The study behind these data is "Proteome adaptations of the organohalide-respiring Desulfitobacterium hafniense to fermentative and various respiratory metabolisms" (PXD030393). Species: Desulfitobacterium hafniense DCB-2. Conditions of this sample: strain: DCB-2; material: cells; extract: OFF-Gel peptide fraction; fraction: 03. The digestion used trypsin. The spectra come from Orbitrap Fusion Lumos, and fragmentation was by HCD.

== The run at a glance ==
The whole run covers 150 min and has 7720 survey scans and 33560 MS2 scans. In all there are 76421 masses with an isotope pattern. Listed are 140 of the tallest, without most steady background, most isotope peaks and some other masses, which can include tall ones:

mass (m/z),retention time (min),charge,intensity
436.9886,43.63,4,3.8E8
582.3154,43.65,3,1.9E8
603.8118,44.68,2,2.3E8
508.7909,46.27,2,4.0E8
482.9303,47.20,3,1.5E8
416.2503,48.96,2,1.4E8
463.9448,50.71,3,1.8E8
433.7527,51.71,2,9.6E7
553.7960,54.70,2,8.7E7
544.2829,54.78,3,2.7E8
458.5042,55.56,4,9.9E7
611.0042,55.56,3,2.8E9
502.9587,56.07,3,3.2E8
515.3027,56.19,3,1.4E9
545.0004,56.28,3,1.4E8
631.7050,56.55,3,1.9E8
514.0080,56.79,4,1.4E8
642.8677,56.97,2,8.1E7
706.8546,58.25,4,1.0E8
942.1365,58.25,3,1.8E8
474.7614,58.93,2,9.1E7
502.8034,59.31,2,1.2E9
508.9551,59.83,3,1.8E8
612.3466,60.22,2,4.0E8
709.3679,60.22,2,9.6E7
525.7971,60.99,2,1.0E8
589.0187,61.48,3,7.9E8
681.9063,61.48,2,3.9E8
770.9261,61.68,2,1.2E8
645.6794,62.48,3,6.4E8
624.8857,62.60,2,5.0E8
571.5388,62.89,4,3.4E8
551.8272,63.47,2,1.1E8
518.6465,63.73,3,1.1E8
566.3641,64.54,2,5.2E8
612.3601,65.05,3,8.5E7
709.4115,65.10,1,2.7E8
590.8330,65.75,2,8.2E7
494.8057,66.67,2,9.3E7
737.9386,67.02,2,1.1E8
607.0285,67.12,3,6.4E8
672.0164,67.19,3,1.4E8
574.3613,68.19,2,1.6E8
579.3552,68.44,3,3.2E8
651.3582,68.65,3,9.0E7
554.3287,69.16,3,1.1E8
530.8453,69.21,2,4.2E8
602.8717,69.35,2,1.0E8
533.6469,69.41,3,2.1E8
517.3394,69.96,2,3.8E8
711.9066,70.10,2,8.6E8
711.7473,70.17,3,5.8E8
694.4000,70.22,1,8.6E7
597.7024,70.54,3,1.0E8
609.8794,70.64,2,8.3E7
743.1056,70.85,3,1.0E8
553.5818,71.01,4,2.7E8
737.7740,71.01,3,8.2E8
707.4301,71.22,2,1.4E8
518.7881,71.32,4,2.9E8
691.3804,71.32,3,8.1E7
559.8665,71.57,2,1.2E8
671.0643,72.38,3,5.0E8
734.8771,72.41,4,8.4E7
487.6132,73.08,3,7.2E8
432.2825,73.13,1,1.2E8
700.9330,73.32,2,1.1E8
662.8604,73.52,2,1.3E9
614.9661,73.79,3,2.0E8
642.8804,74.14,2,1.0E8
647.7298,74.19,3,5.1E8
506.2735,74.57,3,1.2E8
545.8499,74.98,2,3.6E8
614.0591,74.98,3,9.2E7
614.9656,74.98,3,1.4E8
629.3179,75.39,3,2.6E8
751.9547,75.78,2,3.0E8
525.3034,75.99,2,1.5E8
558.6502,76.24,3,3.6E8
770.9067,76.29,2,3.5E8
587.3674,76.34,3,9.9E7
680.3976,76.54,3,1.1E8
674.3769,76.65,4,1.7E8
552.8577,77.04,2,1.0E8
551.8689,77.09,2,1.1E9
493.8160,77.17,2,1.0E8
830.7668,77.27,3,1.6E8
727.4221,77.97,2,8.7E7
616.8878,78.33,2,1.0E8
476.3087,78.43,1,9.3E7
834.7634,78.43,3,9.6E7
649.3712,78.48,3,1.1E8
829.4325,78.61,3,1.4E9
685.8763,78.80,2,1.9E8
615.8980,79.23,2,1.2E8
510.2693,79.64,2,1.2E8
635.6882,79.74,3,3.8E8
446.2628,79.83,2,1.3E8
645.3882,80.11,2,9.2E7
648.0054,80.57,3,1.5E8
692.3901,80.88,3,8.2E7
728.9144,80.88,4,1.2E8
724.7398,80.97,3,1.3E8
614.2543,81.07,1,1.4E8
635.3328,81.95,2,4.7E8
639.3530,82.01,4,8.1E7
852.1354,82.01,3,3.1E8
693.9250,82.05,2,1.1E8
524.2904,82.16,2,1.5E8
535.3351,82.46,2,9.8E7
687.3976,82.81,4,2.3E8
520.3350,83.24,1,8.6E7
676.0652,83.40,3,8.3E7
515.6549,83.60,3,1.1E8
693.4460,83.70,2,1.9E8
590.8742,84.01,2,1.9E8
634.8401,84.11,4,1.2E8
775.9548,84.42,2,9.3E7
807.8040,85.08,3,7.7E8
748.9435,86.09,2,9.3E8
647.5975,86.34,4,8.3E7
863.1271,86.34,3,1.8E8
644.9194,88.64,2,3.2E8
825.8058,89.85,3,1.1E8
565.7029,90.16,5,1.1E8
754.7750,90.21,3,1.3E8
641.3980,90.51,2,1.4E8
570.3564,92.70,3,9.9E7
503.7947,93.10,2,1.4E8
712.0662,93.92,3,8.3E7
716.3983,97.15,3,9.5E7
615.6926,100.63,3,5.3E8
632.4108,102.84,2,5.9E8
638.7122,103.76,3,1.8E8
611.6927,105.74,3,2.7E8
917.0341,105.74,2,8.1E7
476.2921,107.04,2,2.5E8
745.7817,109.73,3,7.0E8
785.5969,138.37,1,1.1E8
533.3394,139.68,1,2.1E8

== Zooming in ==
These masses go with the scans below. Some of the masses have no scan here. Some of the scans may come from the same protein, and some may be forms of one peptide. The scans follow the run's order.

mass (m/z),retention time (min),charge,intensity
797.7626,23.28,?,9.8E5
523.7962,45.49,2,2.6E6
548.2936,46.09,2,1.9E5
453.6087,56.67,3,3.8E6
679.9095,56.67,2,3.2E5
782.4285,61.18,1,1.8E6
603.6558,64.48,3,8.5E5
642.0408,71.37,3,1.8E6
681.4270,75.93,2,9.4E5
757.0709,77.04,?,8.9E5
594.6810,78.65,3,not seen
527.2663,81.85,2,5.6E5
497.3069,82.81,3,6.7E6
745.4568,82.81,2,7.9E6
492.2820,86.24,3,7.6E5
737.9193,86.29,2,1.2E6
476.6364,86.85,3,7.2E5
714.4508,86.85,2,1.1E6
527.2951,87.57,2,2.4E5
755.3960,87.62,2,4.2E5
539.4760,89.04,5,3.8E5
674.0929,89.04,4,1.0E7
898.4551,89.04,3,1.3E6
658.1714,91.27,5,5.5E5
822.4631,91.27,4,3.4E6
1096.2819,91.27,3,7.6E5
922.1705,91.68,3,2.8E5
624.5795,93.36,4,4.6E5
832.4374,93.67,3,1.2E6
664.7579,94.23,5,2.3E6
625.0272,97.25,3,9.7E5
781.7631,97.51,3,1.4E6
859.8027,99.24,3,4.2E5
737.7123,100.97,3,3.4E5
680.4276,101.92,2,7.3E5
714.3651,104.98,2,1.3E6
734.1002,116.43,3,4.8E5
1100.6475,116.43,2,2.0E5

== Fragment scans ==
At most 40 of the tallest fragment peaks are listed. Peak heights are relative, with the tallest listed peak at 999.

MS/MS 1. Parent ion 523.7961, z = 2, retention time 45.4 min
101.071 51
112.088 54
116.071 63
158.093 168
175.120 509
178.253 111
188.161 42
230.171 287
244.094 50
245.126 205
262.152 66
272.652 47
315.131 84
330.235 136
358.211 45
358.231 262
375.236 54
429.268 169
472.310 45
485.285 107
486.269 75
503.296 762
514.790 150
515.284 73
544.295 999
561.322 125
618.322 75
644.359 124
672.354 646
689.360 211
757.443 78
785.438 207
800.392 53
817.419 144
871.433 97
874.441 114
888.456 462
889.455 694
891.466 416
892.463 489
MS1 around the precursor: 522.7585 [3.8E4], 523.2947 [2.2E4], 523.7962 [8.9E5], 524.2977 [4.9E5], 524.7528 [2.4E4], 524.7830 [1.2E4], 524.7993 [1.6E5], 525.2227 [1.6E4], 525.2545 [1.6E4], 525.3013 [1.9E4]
Fragment ions: 101.071 imm Q; 112.088 imm R-17; 158.093 y1-17; 175.120 y1; 230.171 whole tag; 244.094 internal DQ; 245.126 y2-17; 262.152 y2; 315.131 internal ADQ; 330.235 a1; 358.211 y3-17; 358.231 b1; 375.236 y3; 429.268 b2; 485.285 y4-18; 486.269 y4-17; 503.296 y4; 514.790 prec-18^2; 515.284 prec-17^2; 544.295 b3; 618.322 y5; 644.359 a4; 672.354 b4; 689.360 y6; 757.443 a5; 785.438 b5
Top hit: [+229.1629]-QADQLSR [99%]
Protein: Septicolysin (Dhaf_3591, B8FQS1)

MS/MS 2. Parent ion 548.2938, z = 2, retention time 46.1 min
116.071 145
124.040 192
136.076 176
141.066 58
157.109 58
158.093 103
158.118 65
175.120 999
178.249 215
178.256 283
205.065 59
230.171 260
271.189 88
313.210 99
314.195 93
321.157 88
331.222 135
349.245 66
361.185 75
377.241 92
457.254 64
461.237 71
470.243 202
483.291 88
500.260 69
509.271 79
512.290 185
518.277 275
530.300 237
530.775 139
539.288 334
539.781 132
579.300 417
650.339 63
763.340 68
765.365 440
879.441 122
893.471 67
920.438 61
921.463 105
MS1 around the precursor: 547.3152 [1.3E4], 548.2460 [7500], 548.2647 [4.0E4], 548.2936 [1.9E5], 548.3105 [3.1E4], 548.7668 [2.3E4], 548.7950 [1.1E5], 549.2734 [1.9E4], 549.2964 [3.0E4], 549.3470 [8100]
Fragment ions: 157.109 y1-18; 158.093 y1-17; 175.120 y1; 230.171 whole tag; 313.210 y2-18; 314.195 y2-17; 331.222 y2; 349.245 a1; 377.241 b1; 461.237 b6^2; 500.260 y4-17; 539.288 prec-18^2; 539.781 prec-17^2; 579.300 b3; 650.339 b4; 765.365 b5; 893.471 a6; 921.463 b6
Top hit: [+229.1629]-FSDADRR [95%]
Protein: Carbamoyl phosphate synthase large chain (carB, B8FT10)

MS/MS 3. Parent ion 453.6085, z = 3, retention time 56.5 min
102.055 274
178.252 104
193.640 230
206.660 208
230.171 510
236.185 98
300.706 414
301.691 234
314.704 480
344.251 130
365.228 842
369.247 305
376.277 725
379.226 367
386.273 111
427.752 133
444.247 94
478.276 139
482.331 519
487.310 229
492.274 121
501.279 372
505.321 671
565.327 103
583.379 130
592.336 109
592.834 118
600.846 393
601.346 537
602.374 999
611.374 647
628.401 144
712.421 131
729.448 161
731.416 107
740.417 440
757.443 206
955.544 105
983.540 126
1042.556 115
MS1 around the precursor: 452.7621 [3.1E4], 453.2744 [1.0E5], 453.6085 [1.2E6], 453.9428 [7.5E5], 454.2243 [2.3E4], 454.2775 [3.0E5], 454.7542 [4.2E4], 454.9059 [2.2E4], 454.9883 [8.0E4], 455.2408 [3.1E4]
Fragment ions: 102.055 imm E; 193.640 b1^2; 230.171 whole tag; 301.691 y3^2; 314.704 b3^2; 376.277 y1; 379.226 b4^2; 386.273 b1; 427.752 b5^2; 482.331 b2-17; 487.310 y2-18; 492.274 b6^2; 505.321 y2; 602.374 y3; 611.374 b3-17; 628.401 b3; 729.448 a4; 731.416 y4; 740.417 b4-17; 757.443 b4; 955.544 a6; 983.540 b6
Top hit: [+229.1629]-RIEEPEK[+229.1629] [99%]
Protein: OmpA/MotB domain protein (Dhaf_4200, B8FTW5)

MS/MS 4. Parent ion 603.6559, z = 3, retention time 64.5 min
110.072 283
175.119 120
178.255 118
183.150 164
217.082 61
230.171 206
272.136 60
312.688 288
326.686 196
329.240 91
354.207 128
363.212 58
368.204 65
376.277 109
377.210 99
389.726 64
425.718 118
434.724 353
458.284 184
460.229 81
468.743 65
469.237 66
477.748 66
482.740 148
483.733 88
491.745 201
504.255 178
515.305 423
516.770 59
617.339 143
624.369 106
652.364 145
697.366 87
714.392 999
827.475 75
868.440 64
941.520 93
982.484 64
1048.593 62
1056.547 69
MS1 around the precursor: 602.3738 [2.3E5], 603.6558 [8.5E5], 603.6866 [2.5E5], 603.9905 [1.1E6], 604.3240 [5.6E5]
Fragment ions: 110.072 imm H; 175.119 y1; 217.082 internal TD; 230.171 whole tag; 272.136 y2-17; 326.686 b4^2; 329.240 b1; 368.204 b5-18^2; 377.210 b5^2; 425.718 b6-18^2; 434.724 b6^2; 458.284 b2; 482.740 b7-18^2; 491.745 b7^2; 504.255 y4; 515.305 b3; 617.339 y5; 624.369 a4; 652.364 b4; 697.366 y6-17; 714.392 y6; 827.475 y7; 868.440 b6; 941.520 y8; 982.484 b7; 1056.547 y9
Top hit: [+229.1629]-VEGHTDNLPINTNR [99%]
Protein: OmpA/MotB domain protein (Dhaf_4200, B8FTW5)

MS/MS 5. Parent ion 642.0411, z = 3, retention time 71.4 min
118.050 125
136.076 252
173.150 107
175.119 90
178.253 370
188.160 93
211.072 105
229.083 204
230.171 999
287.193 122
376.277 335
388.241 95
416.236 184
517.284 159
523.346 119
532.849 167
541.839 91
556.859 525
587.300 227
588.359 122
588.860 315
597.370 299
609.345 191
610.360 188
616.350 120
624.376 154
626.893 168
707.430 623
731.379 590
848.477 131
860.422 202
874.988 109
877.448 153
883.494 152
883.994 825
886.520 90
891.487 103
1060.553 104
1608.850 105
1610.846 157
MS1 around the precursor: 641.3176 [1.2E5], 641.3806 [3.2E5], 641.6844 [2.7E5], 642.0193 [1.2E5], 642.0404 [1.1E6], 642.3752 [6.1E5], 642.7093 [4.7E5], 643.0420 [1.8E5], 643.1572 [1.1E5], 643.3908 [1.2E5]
Fragment ions: 230.171 whole tag; 287.193 b1; 376.277 y1; 388.241 a2; 416.236 b2; 517.284 b3; 523.346 y2; 532.849 y5^2; 588.359 y6-18^2; 588.860 y6-17^2; 597.370 y6^2; 609.345 b7^2; 616.350 b4; 707.430 y4; 731.379 b5; 860.422 b6
Top hit: [+229.1629]-GETVDEK[+229.1629]PSFK[+229.1629] [99%]
Protein: Abasic site processing protein (Dhaf_1080, B8FZR6)

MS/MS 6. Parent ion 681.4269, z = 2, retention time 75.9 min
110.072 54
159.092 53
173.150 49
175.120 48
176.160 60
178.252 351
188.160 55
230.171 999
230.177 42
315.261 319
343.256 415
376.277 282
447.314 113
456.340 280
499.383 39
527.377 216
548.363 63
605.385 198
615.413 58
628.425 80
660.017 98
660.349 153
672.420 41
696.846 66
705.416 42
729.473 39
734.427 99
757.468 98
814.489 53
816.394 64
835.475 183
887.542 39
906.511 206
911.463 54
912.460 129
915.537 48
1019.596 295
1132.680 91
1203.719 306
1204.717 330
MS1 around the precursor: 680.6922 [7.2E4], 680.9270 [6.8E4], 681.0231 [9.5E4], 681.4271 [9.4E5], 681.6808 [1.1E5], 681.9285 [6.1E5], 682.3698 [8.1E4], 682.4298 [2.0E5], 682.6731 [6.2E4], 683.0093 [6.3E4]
Fragment ions: 230.171 whole tag; 315.261 a1; 343.256 b1; 376.277 y1; 447.314 y2; 456.340 b2; 499.383 a3; 527.377 b3; 548.363 y3; 605.385 y4; 628.425 b4; 672.420 prec-18^2; 729.473 a5; 734.427 y5; 757.468 b5; 814.489 b6; 835.475 y6; 887.542 a7; 906.511 y7; 915.537 b7; 1019.596 y8
Top hit: [+229.1629]-ILATEGTAK[+229.1629] [99%]
Protein: Carbamoyl phosphate synthase large chain (carB, B8FT10)

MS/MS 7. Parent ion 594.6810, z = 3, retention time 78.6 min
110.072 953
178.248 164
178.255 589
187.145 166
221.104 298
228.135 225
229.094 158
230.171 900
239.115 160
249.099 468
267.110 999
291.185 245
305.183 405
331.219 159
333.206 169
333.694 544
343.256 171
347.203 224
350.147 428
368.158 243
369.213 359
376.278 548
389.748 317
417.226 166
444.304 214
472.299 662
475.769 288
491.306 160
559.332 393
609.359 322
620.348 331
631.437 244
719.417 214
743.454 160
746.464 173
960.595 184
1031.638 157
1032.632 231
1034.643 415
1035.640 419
Fragment ions: 110.072 imm H; 228.135 internal GAV; 230.171 whole tag; 305.183 b3^2; 331.219 a1; 333.694 b4^2; 369.213 b5^2; 376.278 y1; 444.304 a2; 472.299 b2; 475.769 b7^2; 491.306 y2; 609.359 b3; 620.348 y3; 719.417 y4
Top hit: [+229.1629]-Q[+0.9840]LHGAVNLVEDK[+229.1629] [95%]
Protein: Ribosomal silencing factor RsfS (rsfS, B8FUR4)

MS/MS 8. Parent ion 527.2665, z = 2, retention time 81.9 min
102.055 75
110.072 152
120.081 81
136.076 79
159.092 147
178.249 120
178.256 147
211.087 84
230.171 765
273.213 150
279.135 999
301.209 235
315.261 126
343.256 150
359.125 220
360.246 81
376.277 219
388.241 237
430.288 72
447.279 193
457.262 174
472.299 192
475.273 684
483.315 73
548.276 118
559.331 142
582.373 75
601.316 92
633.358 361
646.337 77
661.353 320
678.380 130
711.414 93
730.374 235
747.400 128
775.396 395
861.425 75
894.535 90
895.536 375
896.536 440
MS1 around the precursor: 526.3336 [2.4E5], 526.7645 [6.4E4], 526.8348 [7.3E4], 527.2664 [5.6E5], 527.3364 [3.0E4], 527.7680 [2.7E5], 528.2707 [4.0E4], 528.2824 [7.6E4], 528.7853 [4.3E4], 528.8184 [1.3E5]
Fragment ions: 136.076 imm Y; 159.092 imm W; 230.171 whole tag; 273.213 a1; 279.135 y2; 301.209 b1; 360.246 a2; 388.241 b2; 447.279 a3; 457.262 b3-18; 475.273 b3; 633.358 a4; 661.353 b4; 747.400 a5; 775.396 b5
Top hit: [+229.1629]-ASSWNPY [95%]
Protein: Carbamoyl phosphate synthase large chain (carB, B8FT10)

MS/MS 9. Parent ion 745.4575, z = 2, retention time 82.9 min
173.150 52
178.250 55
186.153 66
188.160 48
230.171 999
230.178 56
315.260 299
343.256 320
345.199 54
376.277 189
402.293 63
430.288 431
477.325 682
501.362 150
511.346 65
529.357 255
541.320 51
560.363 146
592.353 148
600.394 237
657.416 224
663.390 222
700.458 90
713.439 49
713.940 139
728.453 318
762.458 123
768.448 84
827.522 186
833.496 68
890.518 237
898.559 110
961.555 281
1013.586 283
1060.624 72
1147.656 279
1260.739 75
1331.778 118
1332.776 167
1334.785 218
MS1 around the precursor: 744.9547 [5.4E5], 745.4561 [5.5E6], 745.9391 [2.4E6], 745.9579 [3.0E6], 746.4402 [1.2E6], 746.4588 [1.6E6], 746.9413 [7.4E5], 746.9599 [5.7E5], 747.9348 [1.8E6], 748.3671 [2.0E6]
Fragment ions: 230.171 whole tag; 315.260 a1; 343.256 b1; 376.277 y1; 402.293 a2; 430.288 b2; 477.325 y2; 501.362 a3; 511.346 b3-18; 529.357 b3; 592.353 y3; 600.394 b4; 657.416 b5; 663.390 y4; 700.458 a6; 728.453 b6; 762.458 y5; 827.522 b7; 833.496 y6; 890.518 y7; 898.559 b8; 961.555 y8; 1013.586 b9; 1060.624 y9; 1147.656 y10
Top hit: [+229.1629]-ISVAGAVADTK[+229.1629] [99%]
Protein: FAD linked oxidase domain protein (Dhaf_4383, B8FVI6)

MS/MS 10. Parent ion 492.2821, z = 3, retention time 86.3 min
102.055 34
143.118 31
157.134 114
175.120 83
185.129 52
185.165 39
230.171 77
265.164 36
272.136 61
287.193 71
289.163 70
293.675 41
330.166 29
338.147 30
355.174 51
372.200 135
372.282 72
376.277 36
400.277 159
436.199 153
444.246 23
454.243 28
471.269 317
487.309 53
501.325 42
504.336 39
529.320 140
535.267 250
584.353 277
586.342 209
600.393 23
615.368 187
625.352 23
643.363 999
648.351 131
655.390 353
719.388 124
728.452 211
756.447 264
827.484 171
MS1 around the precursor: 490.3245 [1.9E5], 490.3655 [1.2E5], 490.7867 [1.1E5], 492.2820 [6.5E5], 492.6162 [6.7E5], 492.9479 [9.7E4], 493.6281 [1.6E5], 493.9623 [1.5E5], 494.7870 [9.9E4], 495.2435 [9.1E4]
Fragment ions: 102.055 imm E; 157.134 internal IA-28; 175.120 y1; 185.129 internal IA; 230.171 whole tag; 272.136 y2-17; 287.193 b1; 289.163 y2; 372.200 y3-64; 372.282 a2; 400.277 b2; 436.199 y3; 471.269 y4-64; 501.325 a3; 529.320 b3; 535.267 y4; 584.353 y5-64; 586.342 b4; 615.368 a5; 625.352 b5-18; 643.363 b5; 648.351 y5; 655.390 y6-64; 719.388 y6; 728.452 a6; 756.447 b6; 827.484 b7
Top hit: [+229.1629]-GLEGGIALVM[+15.9949]NR [99%]
Protein: FAD linked oxidase domain protein (Dhaf_4383, B8FVI6)

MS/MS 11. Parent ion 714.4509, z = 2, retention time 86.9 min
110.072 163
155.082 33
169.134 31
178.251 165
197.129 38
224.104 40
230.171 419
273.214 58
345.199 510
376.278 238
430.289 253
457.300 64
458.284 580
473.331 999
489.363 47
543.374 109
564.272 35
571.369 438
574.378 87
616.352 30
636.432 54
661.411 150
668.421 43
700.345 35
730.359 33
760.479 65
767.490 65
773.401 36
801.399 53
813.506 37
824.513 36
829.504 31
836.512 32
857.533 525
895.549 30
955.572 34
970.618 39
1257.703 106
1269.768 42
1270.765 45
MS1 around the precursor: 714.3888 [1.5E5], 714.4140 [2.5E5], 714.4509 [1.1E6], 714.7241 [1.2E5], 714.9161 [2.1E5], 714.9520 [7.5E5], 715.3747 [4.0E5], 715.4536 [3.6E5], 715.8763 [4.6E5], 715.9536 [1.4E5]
Fragment ions: 169.134 internal PV-28; 197.129 internal PV; 230.171 whole tag; 345.199 b1; 376.278 y1; 430.289 a2; 458.284 b2; 473.331 y2; 543.374 a3; 571.369 b3; 574.378 y3; 661.411 y4; 668.421 b4; 760.479 y5; 767.490 b5; 836.512 b6-18; 857.533 y6; 955.572 b7; 970.618 y7
Top hit: [+229.1629]-DIIPVSTPK[+229.1629] [99%]
Protein: Chromosomal replication initiator protein DnaA (dnaA, B8FXW6)

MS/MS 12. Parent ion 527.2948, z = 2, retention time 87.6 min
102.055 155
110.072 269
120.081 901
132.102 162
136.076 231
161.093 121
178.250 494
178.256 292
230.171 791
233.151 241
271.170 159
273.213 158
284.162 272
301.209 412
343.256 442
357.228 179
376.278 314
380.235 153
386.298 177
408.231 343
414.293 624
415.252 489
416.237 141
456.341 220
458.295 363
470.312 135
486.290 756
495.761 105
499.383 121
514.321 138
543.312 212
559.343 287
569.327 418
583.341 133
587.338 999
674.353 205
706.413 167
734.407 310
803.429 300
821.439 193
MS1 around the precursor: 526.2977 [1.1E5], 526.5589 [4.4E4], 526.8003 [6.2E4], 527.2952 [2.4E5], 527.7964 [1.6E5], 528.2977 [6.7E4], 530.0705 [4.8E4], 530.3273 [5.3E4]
Fragment ions: 120.081 imm F; 132.102 y1; 230.171 whole tag; 233.151 y2; 273.213 a1; 301.209 b1; 415.252 b2; 458.295 a3; 486.290 b3; 559.343 a4; 569.327 b4-18; 587.338 b4; 706.413 a5; 734.407 b5; 803.429 b6-18; 821.439 b6
Top hit: [+229.1629]-ANATFSTL [99%]
Protein: FAD linked oxidase domain protein (Dhaf_4383, B8FVI6)

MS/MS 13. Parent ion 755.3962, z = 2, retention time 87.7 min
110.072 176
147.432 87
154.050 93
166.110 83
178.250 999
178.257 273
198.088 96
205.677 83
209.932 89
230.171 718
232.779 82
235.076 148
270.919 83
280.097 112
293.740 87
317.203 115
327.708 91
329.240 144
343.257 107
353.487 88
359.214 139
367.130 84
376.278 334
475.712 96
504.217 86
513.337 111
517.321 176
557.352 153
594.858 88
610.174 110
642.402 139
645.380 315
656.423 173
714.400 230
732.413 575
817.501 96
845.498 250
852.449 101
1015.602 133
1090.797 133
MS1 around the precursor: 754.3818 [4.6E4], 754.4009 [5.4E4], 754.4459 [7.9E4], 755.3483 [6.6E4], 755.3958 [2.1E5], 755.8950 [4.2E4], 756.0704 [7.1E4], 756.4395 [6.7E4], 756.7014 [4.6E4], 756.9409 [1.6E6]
Fragment ions: 230.171 whole tag; 280.097 y2; 317.203 b1; 367.130 y3; 517.321 b3; 645.380 b4; 714.400 b5-18; 732.413 b5; 817.501 a6; 845.498 b6; 1015.602 b8
Top hit: [+229.1629]-STVQSILGQSM[+15.9949]N [99%]
Protein: Chromosomal replication initiator protein DnaA (dnaA, B8FXW6)

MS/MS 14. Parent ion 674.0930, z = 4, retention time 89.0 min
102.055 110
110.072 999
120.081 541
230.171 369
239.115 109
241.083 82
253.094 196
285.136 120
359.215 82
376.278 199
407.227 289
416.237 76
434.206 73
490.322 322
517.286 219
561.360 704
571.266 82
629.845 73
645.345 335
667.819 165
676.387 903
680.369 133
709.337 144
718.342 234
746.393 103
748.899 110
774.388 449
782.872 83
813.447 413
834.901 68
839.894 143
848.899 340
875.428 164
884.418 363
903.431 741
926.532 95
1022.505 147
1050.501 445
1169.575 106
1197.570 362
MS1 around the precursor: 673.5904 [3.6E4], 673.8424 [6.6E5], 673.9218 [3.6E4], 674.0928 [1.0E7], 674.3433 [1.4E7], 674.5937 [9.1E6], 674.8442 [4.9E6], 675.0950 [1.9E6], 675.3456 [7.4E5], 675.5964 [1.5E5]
Fragment ions: 102.055 imm E; 110.072 imm H; 120.081 imm F; 230.171 whole tag; 239.115 internal HT; 253.094 internal HD; 285.136 internal FH; 359.215 b1; 376.278 y1; 407.227 y5^2; 416.237 b2; 434.206 internal TFNA; 490.322 y2; 517.286 b3; 561.360 y3; 629.845 y9^2; 645.345 b4; 667.819 b9^2; 676.387 y4; 680.369 y10^2; 709.337 b10-18^2; 718.342 b10^2; 746.393 a5; 748.899 y11^2; 774.388 b5; 782.872 b11-18^2; 813.447 y5; 839.894 b12-18^2; 848.899 b12^2; 884.418 b13^2; 903.431 b6; 926.532 y6; 1022.505 a7; 1050.501 b7; 1169.575 a8; 1197.570 b8
Top hit: [+229.1629]-EGTQEEFFHTFNALHDANK[+229.1629] [99%]
Protein: Chromosomal replication initiator protein DnaA (dnaA, B8FXW6)

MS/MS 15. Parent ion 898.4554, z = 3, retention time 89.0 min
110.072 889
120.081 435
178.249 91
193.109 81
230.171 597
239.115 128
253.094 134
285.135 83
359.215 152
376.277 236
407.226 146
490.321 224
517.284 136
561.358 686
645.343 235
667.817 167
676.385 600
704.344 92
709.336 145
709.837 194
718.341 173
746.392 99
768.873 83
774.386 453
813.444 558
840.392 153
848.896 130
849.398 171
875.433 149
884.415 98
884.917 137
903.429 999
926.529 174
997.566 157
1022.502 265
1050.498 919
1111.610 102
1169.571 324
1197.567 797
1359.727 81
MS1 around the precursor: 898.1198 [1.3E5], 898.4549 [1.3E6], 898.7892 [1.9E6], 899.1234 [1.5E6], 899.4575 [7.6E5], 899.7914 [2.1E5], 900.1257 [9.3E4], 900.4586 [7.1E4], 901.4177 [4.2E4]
Same neutral mass as scan 14, at another charge and at about the same time. Recurring here: that scan's b13^2, y1, y2, y3, y4, y5, y5^2 and y6.
Fragment ions: 110.072 imm H; 120.081 imm F; 230.171 whole tag; 239.115 internal HT; 253.094 internal HD; 285.135 internal FH; 359.215 b1; 376.277 y1; 407.226 y5^2; 490.321 y2; 517.284 b3; 561.358 y3; 645.343 b4; 667.817 b9^2; 676.385 y4; 709.336 b10-18^2; 709.837 b10-18^2 isotope; 718.341 b10^2; 746.392 a5; 774.386 b5; 813.444 y5; 840.392 b12-17^2; 848.896 b12^2; 849.398 b12^2 isotope; 875.433 a6; 884.415 b13^2; 884.917 b13^2 isotope; 903.429 b6; 926.529 y6; 997.566 y7; 1022.502 a7; 1050.498 b7; 1111.610 y8; 1169.571 a8; 1197.567 b8; 1359.727 y10
Top hit: [+229.1629]-EGTQEEFFHTFNALHDANK[+229.1629] [99%]
Protein: Chromosomal replication initiator protein DnaA (dnaA, B8FXW6)

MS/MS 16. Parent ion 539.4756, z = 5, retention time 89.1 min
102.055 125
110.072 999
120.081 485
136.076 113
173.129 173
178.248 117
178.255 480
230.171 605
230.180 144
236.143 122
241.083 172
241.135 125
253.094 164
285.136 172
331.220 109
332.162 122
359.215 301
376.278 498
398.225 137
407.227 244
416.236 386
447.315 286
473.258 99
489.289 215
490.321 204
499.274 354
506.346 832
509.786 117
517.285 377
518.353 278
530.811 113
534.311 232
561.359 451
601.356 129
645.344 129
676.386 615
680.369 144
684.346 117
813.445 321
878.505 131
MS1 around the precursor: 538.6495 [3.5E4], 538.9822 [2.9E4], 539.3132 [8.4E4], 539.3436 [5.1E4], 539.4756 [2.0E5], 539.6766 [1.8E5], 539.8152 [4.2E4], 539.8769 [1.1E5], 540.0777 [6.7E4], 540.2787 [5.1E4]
The same neutral mass as scan 14, in a different charge state and at about the same time. Shared peaks include scan 14's b4, y1, y2, y3, y4, y5, y5^2 and y10^2.
Fragment ions: 102.055 imm E; 110.072 imm H; 120.081 imm F; 230.171 whole tag; 253.094 internal HD; 285.136 internal FH; 331.220 a1; 359.215 b1; 376.278 y1; 398.225 b2-18; 407.227 y5^2; 416.236 b2; 489.289 a3; 490.321 y2; 499.274 b3-18; 517.285 b3; 561.359 y3; 645.344 b4; 676.386 y4; 680.369 y10^2; 813.445 y5
Top hit: [+229.1629]-EGTQEEFFHTFNALHDANK[+229.1629] [99%]
Protein: Chromosomal replication initiator protein DnaA (dnaA, B8FXW6)

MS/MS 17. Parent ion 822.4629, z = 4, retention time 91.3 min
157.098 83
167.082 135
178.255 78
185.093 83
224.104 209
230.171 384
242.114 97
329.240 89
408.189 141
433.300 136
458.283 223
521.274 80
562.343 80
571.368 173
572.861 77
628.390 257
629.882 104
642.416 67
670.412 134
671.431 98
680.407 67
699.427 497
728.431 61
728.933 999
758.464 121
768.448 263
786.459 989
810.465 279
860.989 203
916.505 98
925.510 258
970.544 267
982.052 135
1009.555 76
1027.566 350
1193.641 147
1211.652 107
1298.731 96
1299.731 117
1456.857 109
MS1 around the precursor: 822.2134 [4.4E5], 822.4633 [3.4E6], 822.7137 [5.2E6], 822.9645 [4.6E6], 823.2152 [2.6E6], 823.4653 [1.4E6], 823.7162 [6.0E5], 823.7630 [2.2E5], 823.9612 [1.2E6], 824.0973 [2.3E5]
Fragment ions: 157.098 internal SP-28; 167.082 internal SP-18; 185.093 internal SP; 224.104 internal PSG-18; 230.171 whole tag; 242.114 internal PSG; 329.240 b1; 433.300 y2; 458.283 b2; 562.343 y3; 571.368 b3; 572.861 y6^2; 628.390 b4; 629.882 y7^2; 670.412 internal PTNK[+229.1629]; 671.431 a5; 680.407 y8^2; 699.427 b5; 728.933 y9^2; 758.464 a6; 768.448 b6-18; 786.459 b6; 810.465 y10^2; 860.989 y11^2; 916.505 y12-18^2; 925.510 y12^2; 970.544 b8; 982.052 y13^2; 1009.555 b9-18; 1027.566 b9; 1193.641 b11-18; 1211.652 b11; 1456.857 y9
Top hit: [+229.1629]-VEIGASPSGPSLIETYPTNK[+229.1629]PQEGK[+229.1629] [99%]
Protein: OmpA/MotB domain protein (Dhaf_4200, B8FTW5)

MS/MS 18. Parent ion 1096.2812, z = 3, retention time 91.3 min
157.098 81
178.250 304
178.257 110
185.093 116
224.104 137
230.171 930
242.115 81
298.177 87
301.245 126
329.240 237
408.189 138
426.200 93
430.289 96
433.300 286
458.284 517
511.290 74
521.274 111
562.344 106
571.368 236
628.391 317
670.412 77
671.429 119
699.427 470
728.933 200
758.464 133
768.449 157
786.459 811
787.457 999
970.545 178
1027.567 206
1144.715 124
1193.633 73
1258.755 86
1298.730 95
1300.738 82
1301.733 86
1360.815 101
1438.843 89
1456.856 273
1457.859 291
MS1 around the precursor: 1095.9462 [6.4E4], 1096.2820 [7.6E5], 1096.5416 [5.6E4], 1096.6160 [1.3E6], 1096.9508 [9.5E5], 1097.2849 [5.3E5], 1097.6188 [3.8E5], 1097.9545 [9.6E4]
Same neutral mass as scan 17, in a different charge state and at about the same time. Recurring here: scan 17's b5, b6, b8, b9, y2, y3, y9 and y9^2.
Fragment ions: 157.098 internal SP-28; 185.093 internal SP; 224.104 internal PSG-18; 230.171 whole tag; 242.115 internal PSG; 298.177 internal PSL; 301.245 a1; 329.240 b1; 426.200 internal PSGPS; 430.289 a2; 433.300 y2; 458.284 b2; 562.344 y3; 571.368 b3; 628.391 b4; 670.412 internal PTNK[+229.1629]; 671.429 a5; 699.427 b5; 728.933 y9^2; 758.464 a6; 768.449 b6-18; 786.459 b6; 787.457 y5; 970.545 b8; 1027.567 b9; 1144.715 y6; 1193.633 b11-18; 1258.755 y7; 1438.843 y9-18; 1456.856 y9; 1457.859 y9 isotope
Top hit: [+229.1629]-VEIGASPSGPSLIETYPTNK[+229.1629]PQEGK[+229.1629] [99%]
Protein: OmpA/MotB domain protein (Dhaf_4200, B8FTW5)

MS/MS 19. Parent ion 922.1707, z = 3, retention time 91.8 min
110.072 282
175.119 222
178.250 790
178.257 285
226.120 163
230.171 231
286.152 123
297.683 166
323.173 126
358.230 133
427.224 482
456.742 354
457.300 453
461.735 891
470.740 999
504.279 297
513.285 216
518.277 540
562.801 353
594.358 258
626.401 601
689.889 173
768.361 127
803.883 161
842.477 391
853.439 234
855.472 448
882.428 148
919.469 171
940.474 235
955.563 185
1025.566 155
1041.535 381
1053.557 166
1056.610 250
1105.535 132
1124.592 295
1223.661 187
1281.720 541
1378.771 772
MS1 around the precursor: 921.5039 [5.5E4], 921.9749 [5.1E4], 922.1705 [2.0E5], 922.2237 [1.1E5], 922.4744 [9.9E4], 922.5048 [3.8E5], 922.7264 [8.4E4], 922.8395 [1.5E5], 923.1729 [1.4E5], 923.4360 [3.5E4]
Fragment ions: 110.072 imm H; 175.119 y1; 226.120 internal PQ; 230.171 whole tag; 286.152 y2-17; 297.683 b4^2; 323.173 internal PPQ; 358.230 b2; 427.224 b7^2; 457.300 b3; 461.735 b8-18^2; 470.740 b8^2; 518.277 b9-18^2; 562.801 b10^2; 594.358 b4; 626.401 y5; 689.889 y12^2; 842.477 y7; 853.439 b7; 940.474 b8; 955.563 y8; 1025.566 a9; 1053.557 b9; 1056.610 y9; 1124.592 b10; 1223.661 b11; 1281.720 y11; 1378.771 y12
Top hit: [+229.1629]-AGVHSGDSIAVYPPQTLSEPLIQR [99%]
Protein: Carbamoyl phosphate synthase large chain (carB, B8FT10)

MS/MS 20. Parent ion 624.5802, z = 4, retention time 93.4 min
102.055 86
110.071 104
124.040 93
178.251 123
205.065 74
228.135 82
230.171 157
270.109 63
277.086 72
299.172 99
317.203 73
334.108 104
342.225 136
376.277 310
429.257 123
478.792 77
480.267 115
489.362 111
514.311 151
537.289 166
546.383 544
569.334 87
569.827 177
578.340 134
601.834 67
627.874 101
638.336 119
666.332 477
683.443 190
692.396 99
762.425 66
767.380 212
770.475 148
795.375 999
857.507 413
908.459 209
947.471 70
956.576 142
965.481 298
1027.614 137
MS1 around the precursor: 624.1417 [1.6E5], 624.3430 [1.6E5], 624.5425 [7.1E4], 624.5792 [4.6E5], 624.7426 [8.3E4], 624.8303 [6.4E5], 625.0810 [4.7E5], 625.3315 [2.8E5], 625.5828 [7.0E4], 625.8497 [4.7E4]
Fragment ions: 102.055 imm E; 110.071 imm H; 205.065 internal GM[+15.9949]; 228.135 internal VQ; 230.171 whole tag; 277.086 internal M[+15.9949]E; 299.172 internal VQA; 317.203 b1; 334.108 internal GM[+15.9949]E; 342.225 y4^2; 376.277 y1; 429.257 y6^2; 478.792 y7^2; 480.267 b2; 489.362 y2; 514.311 y8^2; 537.289 b3; 546.383 y3; 569.334 y9-18^2; 569.827 y9-17^2; 578.340 y9^2; 627.874 y10^2; 638.336 a4; 666.332 b4; 683.443 y4; 692.396 y11^2; 767.380 a5; 770.475 y5; 795.375 b5; 857.507 y6; 908.459 b6; 947.471 b7-18; 956.576 y7; 965.481 b7; 1027.614 y8
Top hit: [+229.1629]-SYGEELGM[+15.9949]EVQAVSSHGLK[+229.1629] [99%]
Protein: PDZ domain-containing protein (Dhaf_3382, B8G2Q0)

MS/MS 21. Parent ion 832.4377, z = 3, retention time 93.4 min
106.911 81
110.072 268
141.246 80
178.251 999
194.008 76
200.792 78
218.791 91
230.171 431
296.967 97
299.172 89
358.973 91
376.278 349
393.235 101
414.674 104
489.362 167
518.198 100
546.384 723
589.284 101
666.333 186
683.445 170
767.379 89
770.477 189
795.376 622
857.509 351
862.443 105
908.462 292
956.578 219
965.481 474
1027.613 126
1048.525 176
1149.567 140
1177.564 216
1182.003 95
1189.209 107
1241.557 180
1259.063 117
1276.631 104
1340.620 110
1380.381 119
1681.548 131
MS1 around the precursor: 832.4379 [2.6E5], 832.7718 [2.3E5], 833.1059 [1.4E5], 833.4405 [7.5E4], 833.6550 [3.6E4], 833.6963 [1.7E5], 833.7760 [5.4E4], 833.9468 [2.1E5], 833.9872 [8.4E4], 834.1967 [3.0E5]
The same neutral mass as scan 20, at another charge and at about the same time. The peaks in common include that scan's y1, y2, y3, y4, y5, y6, y7 and y8.
Fragment ions: 110.072 imm H; 230.171 whole tag; 299.172 internal VQA; 376.278 y1; 489.362 y2; 546.384 y3; 666.333 b4; 683.445 y4; 767.379 a5; 770.477 y5; 795.376 b5; 857.509 y6; 908.462 b6; 956.578 y7; 965.481 b7; 1027.613 y8; 1048.525 b8-64; 1177.564 b9-64; 1241.557 b9; 1276.631 b10-64; 1340.620 b10
Top hit: [+229.1629]-SYGEELGM[+15.9949]EVQAVSSHGLK[+229.1629] [98%]
Protein: PDZ domain-containing protein (Dhaf_3382, B8G2Q0)

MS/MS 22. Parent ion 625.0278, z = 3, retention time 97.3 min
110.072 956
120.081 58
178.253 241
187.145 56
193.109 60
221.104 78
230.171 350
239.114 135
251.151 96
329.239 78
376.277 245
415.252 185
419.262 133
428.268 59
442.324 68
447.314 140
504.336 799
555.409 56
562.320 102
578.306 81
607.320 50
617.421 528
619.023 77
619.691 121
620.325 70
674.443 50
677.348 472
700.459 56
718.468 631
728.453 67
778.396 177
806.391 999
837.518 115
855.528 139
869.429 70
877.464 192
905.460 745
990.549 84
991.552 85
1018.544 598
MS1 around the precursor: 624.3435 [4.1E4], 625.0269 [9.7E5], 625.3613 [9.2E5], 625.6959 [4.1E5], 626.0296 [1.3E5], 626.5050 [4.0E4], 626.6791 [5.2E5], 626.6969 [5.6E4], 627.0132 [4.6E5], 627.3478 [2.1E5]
Fragment ions: 110.072 imm H; 120.081 imm F; 221.104 internal HT-18; 230.171 whole tag; 239.114 internal HT; 251.151 internal LH; 376.277 y1; 415.252 b2; 419.262 y6-18^2; 428.268 y6^2; 447.314 y2; 504.336 y3; 562.320 b3; 578.306 b8^2; 617.421 y4; 619.023 prec-18^3; 677.348 b4; 700.459 y5-18; 718.468 y5; 778.396 a5; 806.391 b5; 837.518 y6-18; 855.528 y6; 877.464 a6; 905.460 b6; 990.549 a7; 991.552 a7 isotope; 1018.544 b7
Top hit: [+229.1629]-GQFDEVLHTIGAK[+229.1629] [99%]
Protein: Carbamoyl phosphate synthase large chain (carB, B8FT10)

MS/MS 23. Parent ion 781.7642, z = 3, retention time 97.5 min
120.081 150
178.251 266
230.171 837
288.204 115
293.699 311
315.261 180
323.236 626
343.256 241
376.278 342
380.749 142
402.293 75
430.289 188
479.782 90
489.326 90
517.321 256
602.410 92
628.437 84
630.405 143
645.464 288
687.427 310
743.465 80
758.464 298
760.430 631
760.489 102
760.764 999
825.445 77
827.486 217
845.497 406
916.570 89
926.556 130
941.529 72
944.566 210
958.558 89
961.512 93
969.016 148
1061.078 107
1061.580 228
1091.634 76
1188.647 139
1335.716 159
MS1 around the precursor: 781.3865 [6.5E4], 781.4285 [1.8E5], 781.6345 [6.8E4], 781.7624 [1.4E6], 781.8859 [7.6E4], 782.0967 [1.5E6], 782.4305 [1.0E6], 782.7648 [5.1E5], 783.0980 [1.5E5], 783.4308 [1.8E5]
Fragment ions: 120.081 imm F; 230.171 whole tag; 315.261 a1; 323.236 y3^2; 343.256 b1; 376.278 y1; 380.749 y4^2; 402.293 a2; 430.289 b2; 489.326 a3; 517.321 b3; 602.410 a4; 628.437 y3-17; 630.405 b4; 645.464 y3; 687.427 b5; 743.465 y4-17; 758.464 b6; 760.430 prec-64^3; 760.489 y4; 760.764 prec-64^3 isotope; 827.486 b7-18; 845.497 b7; 916.570 a8; 926.556 b8-18; 944.566 b8; 958.558 y6-64; 1091.634 b9; 1188.647 y8-64; 1335.716 y9-64
Top hit: [+229.1629]-LSSLGASVFTEM[+15.9949]DDLRK[+229.1629] [99%]
Protein: Aminotransferase class I and II (Dhaf_3098, B8G060)

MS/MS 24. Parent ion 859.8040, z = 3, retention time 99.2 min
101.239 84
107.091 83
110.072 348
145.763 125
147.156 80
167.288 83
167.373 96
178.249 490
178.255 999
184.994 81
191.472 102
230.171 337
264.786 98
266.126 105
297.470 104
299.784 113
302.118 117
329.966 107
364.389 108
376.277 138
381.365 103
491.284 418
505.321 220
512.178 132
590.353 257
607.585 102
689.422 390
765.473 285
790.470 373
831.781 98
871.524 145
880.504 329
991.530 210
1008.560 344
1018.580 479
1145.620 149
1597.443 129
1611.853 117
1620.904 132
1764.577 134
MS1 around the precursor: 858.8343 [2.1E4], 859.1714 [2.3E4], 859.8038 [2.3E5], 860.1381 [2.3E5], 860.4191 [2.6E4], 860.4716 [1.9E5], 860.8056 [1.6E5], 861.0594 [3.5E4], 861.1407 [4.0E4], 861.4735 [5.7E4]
Fragment ions: 110.072 imm H; 230.171 whole tag; 266.126 internal HQ; 302.118 internal P[+15.9949]GM; 376.277 y1; 491.284 b2; 505.321 y2; 590.353 b3; 689.422 b4; 765.473 y4; 790.470 b5; 871.524 b6-18; 880.504 y5; 991.530 y6-17; 1008.560 y6; 1018.580 b7; 1145.620 y7
Top hit: [+229.1629]-NFVVTVEP[+15.9949]GMLHQDFIQ[+0.9840]K[+229.1629] [65%]; else [+229.1629]-NFVVTVEPGM[+15.9949]LHQDFIQ[+0.9840]K[+229.1629] [30%]
Protein: FAD linked oxidase domain protein (Dhaf_4383, B8FVI6)

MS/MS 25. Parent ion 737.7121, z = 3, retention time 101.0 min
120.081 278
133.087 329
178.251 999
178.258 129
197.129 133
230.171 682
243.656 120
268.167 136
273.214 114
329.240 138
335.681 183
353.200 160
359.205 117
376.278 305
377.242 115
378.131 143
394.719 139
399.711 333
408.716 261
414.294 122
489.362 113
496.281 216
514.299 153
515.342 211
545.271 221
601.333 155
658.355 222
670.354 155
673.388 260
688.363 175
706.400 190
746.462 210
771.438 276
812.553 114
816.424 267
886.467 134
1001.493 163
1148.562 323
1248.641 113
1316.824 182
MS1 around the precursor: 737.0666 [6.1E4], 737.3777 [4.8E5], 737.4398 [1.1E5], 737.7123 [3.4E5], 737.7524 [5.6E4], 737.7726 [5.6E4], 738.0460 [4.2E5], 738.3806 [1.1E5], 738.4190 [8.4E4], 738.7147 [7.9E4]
Fragment ions: 120.081 imm F; 230.171 whole tag; 335.681 b4-18^2; 359.205 y3; 377.242 b1; 378.131 internal FDD; 399.711 b5-18^2; 408.716 b5^2; 514.299 b2; 545.271 y5; 601.333 b3; 658.355 y6; 670.354 b4-18; 688.363 b4; 771.438 y7; 816.424 b5; 886.467 y8; 1001.493 y9; 1148.562 y10
Top hit: [+229.1629]-FHSSQFVFDDIIGESPR via the M+1 peak [99%]
Protein: PAS modulated sigma54 specific transcriptional regulator, Fis family (Dhaf_2866, B8FXH0)

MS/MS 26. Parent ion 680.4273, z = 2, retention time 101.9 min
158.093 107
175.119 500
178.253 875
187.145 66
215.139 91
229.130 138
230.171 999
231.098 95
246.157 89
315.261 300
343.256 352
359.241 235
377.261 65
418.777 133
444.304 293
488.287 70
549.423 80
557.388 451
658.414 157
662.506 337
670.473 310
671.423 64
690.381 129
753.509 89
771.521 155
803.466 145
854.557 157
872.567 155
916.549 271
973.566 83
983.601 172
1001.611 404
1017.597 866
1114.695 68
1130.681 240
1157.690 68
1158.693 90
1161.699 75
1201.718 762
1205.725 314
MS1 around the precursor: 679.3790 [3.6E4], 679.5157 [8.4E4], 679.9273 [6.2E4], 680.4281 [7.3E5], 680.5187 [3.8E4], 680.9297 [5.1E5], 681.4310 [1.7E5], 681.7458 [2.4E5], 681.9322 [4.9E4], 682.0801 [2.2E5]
Fragment ions: 158.093 y1-17; 175.119 y1; 187.145 internal TL-28; 215.139 internal TL; 229.130 y2-17; 230.171 whole tag; 231.098 internal TE; 246.157 y2; 315.261 a1; 343.256 b1; 359.241 y3; 444.304 b2; 488.287 y4; 557.388 b3; 670.473 b4; 671.423 prec-18^2; 690.381 y6; 753.509 b5-18; 771.521 b5; 803.466 y7; 854.557 b6-18; 872.567 b6; 916.549 y8; 983.601 b7-18; 1001.611 b7; 1017.597 y9; 1114.695 b8
Top hit: [+229.1629]-ITLLTTEIAR [99%]
Protein: Carbamoyl phosphate synthase large chain (carB, B8FT10)

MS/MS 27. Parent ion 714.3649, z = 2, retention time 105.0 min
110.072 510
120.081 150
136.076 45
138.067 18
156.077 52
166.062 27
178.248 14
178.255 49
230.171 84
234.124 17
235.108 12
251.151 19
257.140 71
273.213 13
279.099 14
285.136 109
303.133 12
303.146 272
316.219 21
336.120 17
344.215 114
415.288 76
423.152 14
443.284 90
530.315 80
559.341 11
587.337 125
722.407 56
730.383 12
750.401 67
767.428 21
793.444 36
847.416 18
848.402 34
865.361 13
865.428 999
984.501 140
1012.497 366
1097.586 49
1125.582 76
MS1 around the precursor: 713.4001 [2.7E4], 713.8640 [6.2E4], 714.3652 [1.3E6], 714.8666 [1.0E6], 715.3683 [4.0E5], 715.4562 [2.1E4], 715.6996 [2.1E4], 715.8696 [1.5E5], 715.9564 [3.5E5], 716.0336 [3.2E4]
Fragment ions: 110.072 imm H; 120.081 imm F; 136.076 imm Y; 230.171 whole tag; 251.151 internal IH; 279.099 internal YD; 285.136 y2-18; 303.146 y2; 316.219 a1; 336.120 internal GYD; 344.215 b1; 415.288 a2; 423.152 internal SGYD; 443.284 b2; 530.315 b3; 559.341 a4; 587.337 b4; 722.407 a5; 750.401 b5; 847.416 b6-18; 848.402 b6-17; 865.428 b6; 984.501 a7; 1012.497 b7; 1097.586 a8; 1125.582 b8
Top hit: [+229.1629]-NVSGYDFIHF [99%]
Protein: FAD linked oxidase domain protein (Dhaf_4383, B8FVI6)

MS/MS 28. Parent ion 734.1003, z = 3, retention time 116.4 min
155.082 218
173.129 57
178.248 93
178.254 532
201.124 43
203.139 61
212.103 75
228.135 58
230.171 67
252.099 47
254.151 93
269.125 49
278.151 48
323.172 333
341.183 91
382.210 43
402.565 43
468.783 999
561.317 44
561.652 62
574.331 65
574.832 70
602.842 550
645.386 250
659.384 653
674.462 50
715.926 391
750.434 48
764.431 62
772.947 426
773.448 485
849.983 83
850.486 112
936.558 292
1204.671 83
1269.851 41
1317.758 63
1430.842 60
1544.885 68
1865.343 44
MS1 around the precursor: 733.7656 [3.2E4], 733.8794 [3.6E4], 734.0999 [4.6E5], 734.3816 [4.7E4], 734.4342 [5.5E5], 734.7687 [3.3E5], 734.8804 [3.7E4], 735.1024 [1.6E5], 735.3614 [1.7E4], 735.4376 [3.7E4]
Fragment ions: 155.082 internal PG; 173.129 internal SL-28; 201.124 internal SL; 203.139 y2; 212.103 internal PN; 228.135 internal LN; 230.171 whole tag; 254.151 internal PGV; 269.125 internal PNG; 341.183 internal PGVS; 382.210 internal PNGI; 468.783 b4^2; 574.331 b6^2; 574.832 b6^2 isotope; 602.842 b7^2; 659.384 b8^2; 674.462 b2; 715.926 b9^2; 764.431 b10-17^2; 772.947 b10^2; 773.448 b10^2 isotope; 849.983 b12^2; 850.486 b12^2 isotope; 936.558 b4; 1204.671 b7; 1317.758 b8; 1430.842 b9; 1544.885 b10
Top hit: [+229.1629]-SK[+229.1629]FDPNGILNPGVSLLA [99%]
Protein: FAD linked oxidase domain protein (Dhaf_4383, B8FVI6)

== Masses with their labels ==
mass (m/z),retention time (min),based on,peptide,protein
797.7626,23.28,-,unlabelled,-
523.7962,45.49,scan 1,[+229.1629]-QADQLSR,Septicolysin (B8FQS1)
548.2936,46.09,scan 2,[+229.1629]-FSDADRR,carB
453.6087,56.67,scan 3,[+229.1629]-RIEEPEK[+229.1629],OmpA/MotB domain protein (B8FTW5)
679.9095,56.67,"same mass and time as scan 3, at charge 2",[+229.1629]-RIEEPEK[+229.1629],OmpA/MotB domain protein (B8FTW5)
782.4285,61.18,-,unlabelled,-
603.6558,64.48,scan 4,[+229.1629]-VEGHTDNLPINTNR,OmpA/MotB domain protein (B8FTW5)
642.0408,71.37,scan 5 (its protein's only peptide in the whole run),[+229.1629]-GETVDEK[+229.1629]PSFK[+229.1629],Abasic site processing protein (B8FZR6) (rests on one peptide)
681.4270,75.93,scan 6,[+229.1629]-ILATEGTAK[+229.1629],carB
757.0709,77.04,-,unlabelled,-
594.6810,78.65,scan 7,[+229.1629]-Q[+0.9840]LHGAVNLVEDK[+229.1629],rsfS
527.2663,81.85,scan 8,[+229.1629]-ASSWNPY,carB
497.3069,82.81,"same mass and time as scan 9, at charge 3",[+229.1629]-ISVAGAVADTK[+229.1629],FAD linked oxidase domain protein (B8FVI6)
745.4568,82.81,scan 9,[+229.1629]-ISVAGAVADTK[+229.1629],FAD linked oxidase domain protein (B8FVI6)
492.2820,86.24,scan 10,[+229.1629]-GLEGGIALVM[+15.9949]NR,FAD linked oxidase domain protein (B8FVI6)
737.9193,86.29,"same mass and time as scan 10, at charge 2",[+229.1629]-GLEGGIALVM[+15.9949]NR,FAD linked oxidase domain protein (B8FVI6)
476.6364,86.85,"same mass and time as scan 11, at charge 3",[+229.1629]-DIIPVSTPK[+229.1629],dnaA
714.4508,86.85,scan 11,[+229.1629]-DIIPVSTPK[+229.1629],dnaA
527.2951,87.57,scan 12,[+229.1629]-ANATFSTL,FAD linked oxidase domain protein (B8FVI6)
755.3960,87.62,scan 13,[+229.1629]-STVQSILGQSM[+15.9949]N,dnaA
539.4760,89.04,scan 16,[+229.1629]-EGTQEEFFHTFNALHDANK[+229.1629],dnaA
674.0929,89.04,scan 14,[+229.1629]-EGTQEEFFHTFNALHDANK[+229.1629],dnaA
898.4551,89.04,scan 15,[+229.1629]-EGTQEEFFHTFNALHDANK[+229.1629],dnaA
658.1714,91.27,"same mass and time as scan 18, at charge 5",[+229.1629]-VEIGASPSGPSLIETYPTNK[+229.1629]PQEGK[+229.1629],OmpA/MotB domain protein (B8FTW5)
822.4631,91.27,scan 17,[+229.1629]-VEIGASPSGPSLIETYPTNK[+229.1629]PQEGK[+229.1629],OmpA/MotB domain protein (B8FTW5)
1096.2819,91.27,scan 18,[+229.1629]-VEIGASPSGPSLIETYPTNK[+229.1629]PQEGK[+229.1629],OmpA/MotB domain protein (B8FTW5)
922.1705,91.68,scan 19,[+229.1629]-AGVHSGDSIAVYPPQTLSEPLIQR,carB
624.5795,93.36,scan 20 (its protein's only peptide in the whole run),[+229.1629]-SYGEELGM[+15.9949]EVQAVSSHGLK[+229.1629],PDZ domain-containing protein (B8G2Q0) (rests on one peptide)
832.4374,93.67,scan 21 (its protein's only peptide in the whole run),[+229.1629]-SYGEELGM[+15.9949]EVQAVSSHGLK[+229.1629],PDZ domain-containing protein (B8G2Q0) (rests on one peptide)
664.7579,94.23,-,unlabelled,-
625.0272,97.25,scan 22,[+229.1629]-GQFDEVLHTIGAK[+229.1629],carB
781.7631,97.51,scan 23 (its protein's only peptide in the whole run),[+229.1629]-LSSLGASVFTEM[+15.9949]DDLRK[+229.1629],Aminotransferase class I and II (B8G060) (rests on one peptide)
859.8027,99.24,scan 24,[+229.1629]-NFVVTVEP[+15.9949]GMLHQDFIQ[+0.9840]K[+229.1629] (site uncertain),FAD linked oxidase domain protein (B8FVI6)
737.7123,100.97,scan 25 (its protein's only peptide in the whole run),[+229.1629]-FHSSQFVFDDIIGESPR via the M+1 peak,"PAS modulated sigma54 specific transcriptional regulator, Fis family (B8FXH0) (rests on one peptide)"
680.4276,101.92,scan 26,[+229.1629]-ITLLTTEIAR,carB
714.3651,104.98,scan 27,[+229.1629]-NVSGYDFIHF,FAD linked oxidase domain protein (B8FVI6)
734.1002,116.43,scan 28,[+229.1629]-SK[+229.1629]FDPNGILNPGVSLLA,FAD linked oxidase domain protein (B8FVI6)
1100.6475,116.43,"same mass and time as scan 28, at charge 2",[+229.1629]-SK[+229.1629]FDPNGILNPGVSLLA,FAD linked oxidase domain protein (B8FVI6)

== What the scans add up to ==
- Scans 2, 6, 8, 19, 22 and 26: 6 peptides of Carbamoyl phosphate synthase large chain (carB, B8FT10). These scans cover residues 371-377, 457-463, 674-686, 782-815 and 970-978 of its 1065 residues.
- Scans 3, 4, 17 and 18: 3 peptides of OmpA/MotB domain protein (Dhaf_4200, B8FTW5). These scans cover residues 5-11, 63-87 and 178-191 of its 275 residues.
- Scans 9, 10, 12, 24, 27 and 28: 6 peptides of FAD linked oxidase domain protein (Dhaf_4383, B8FVI6). These scans cover residues 60-82, 93-110, 175-184, 222-229 and 414-430 of its 430 residues.
- Scans 11, 13, 14, 15 and 16: 3 peptides of Chromosomal replication initiator protein DnaA (dnaA, B8FXW6). These scans cover residues 66-77, 224-242 and 345-353 of its 449 residues.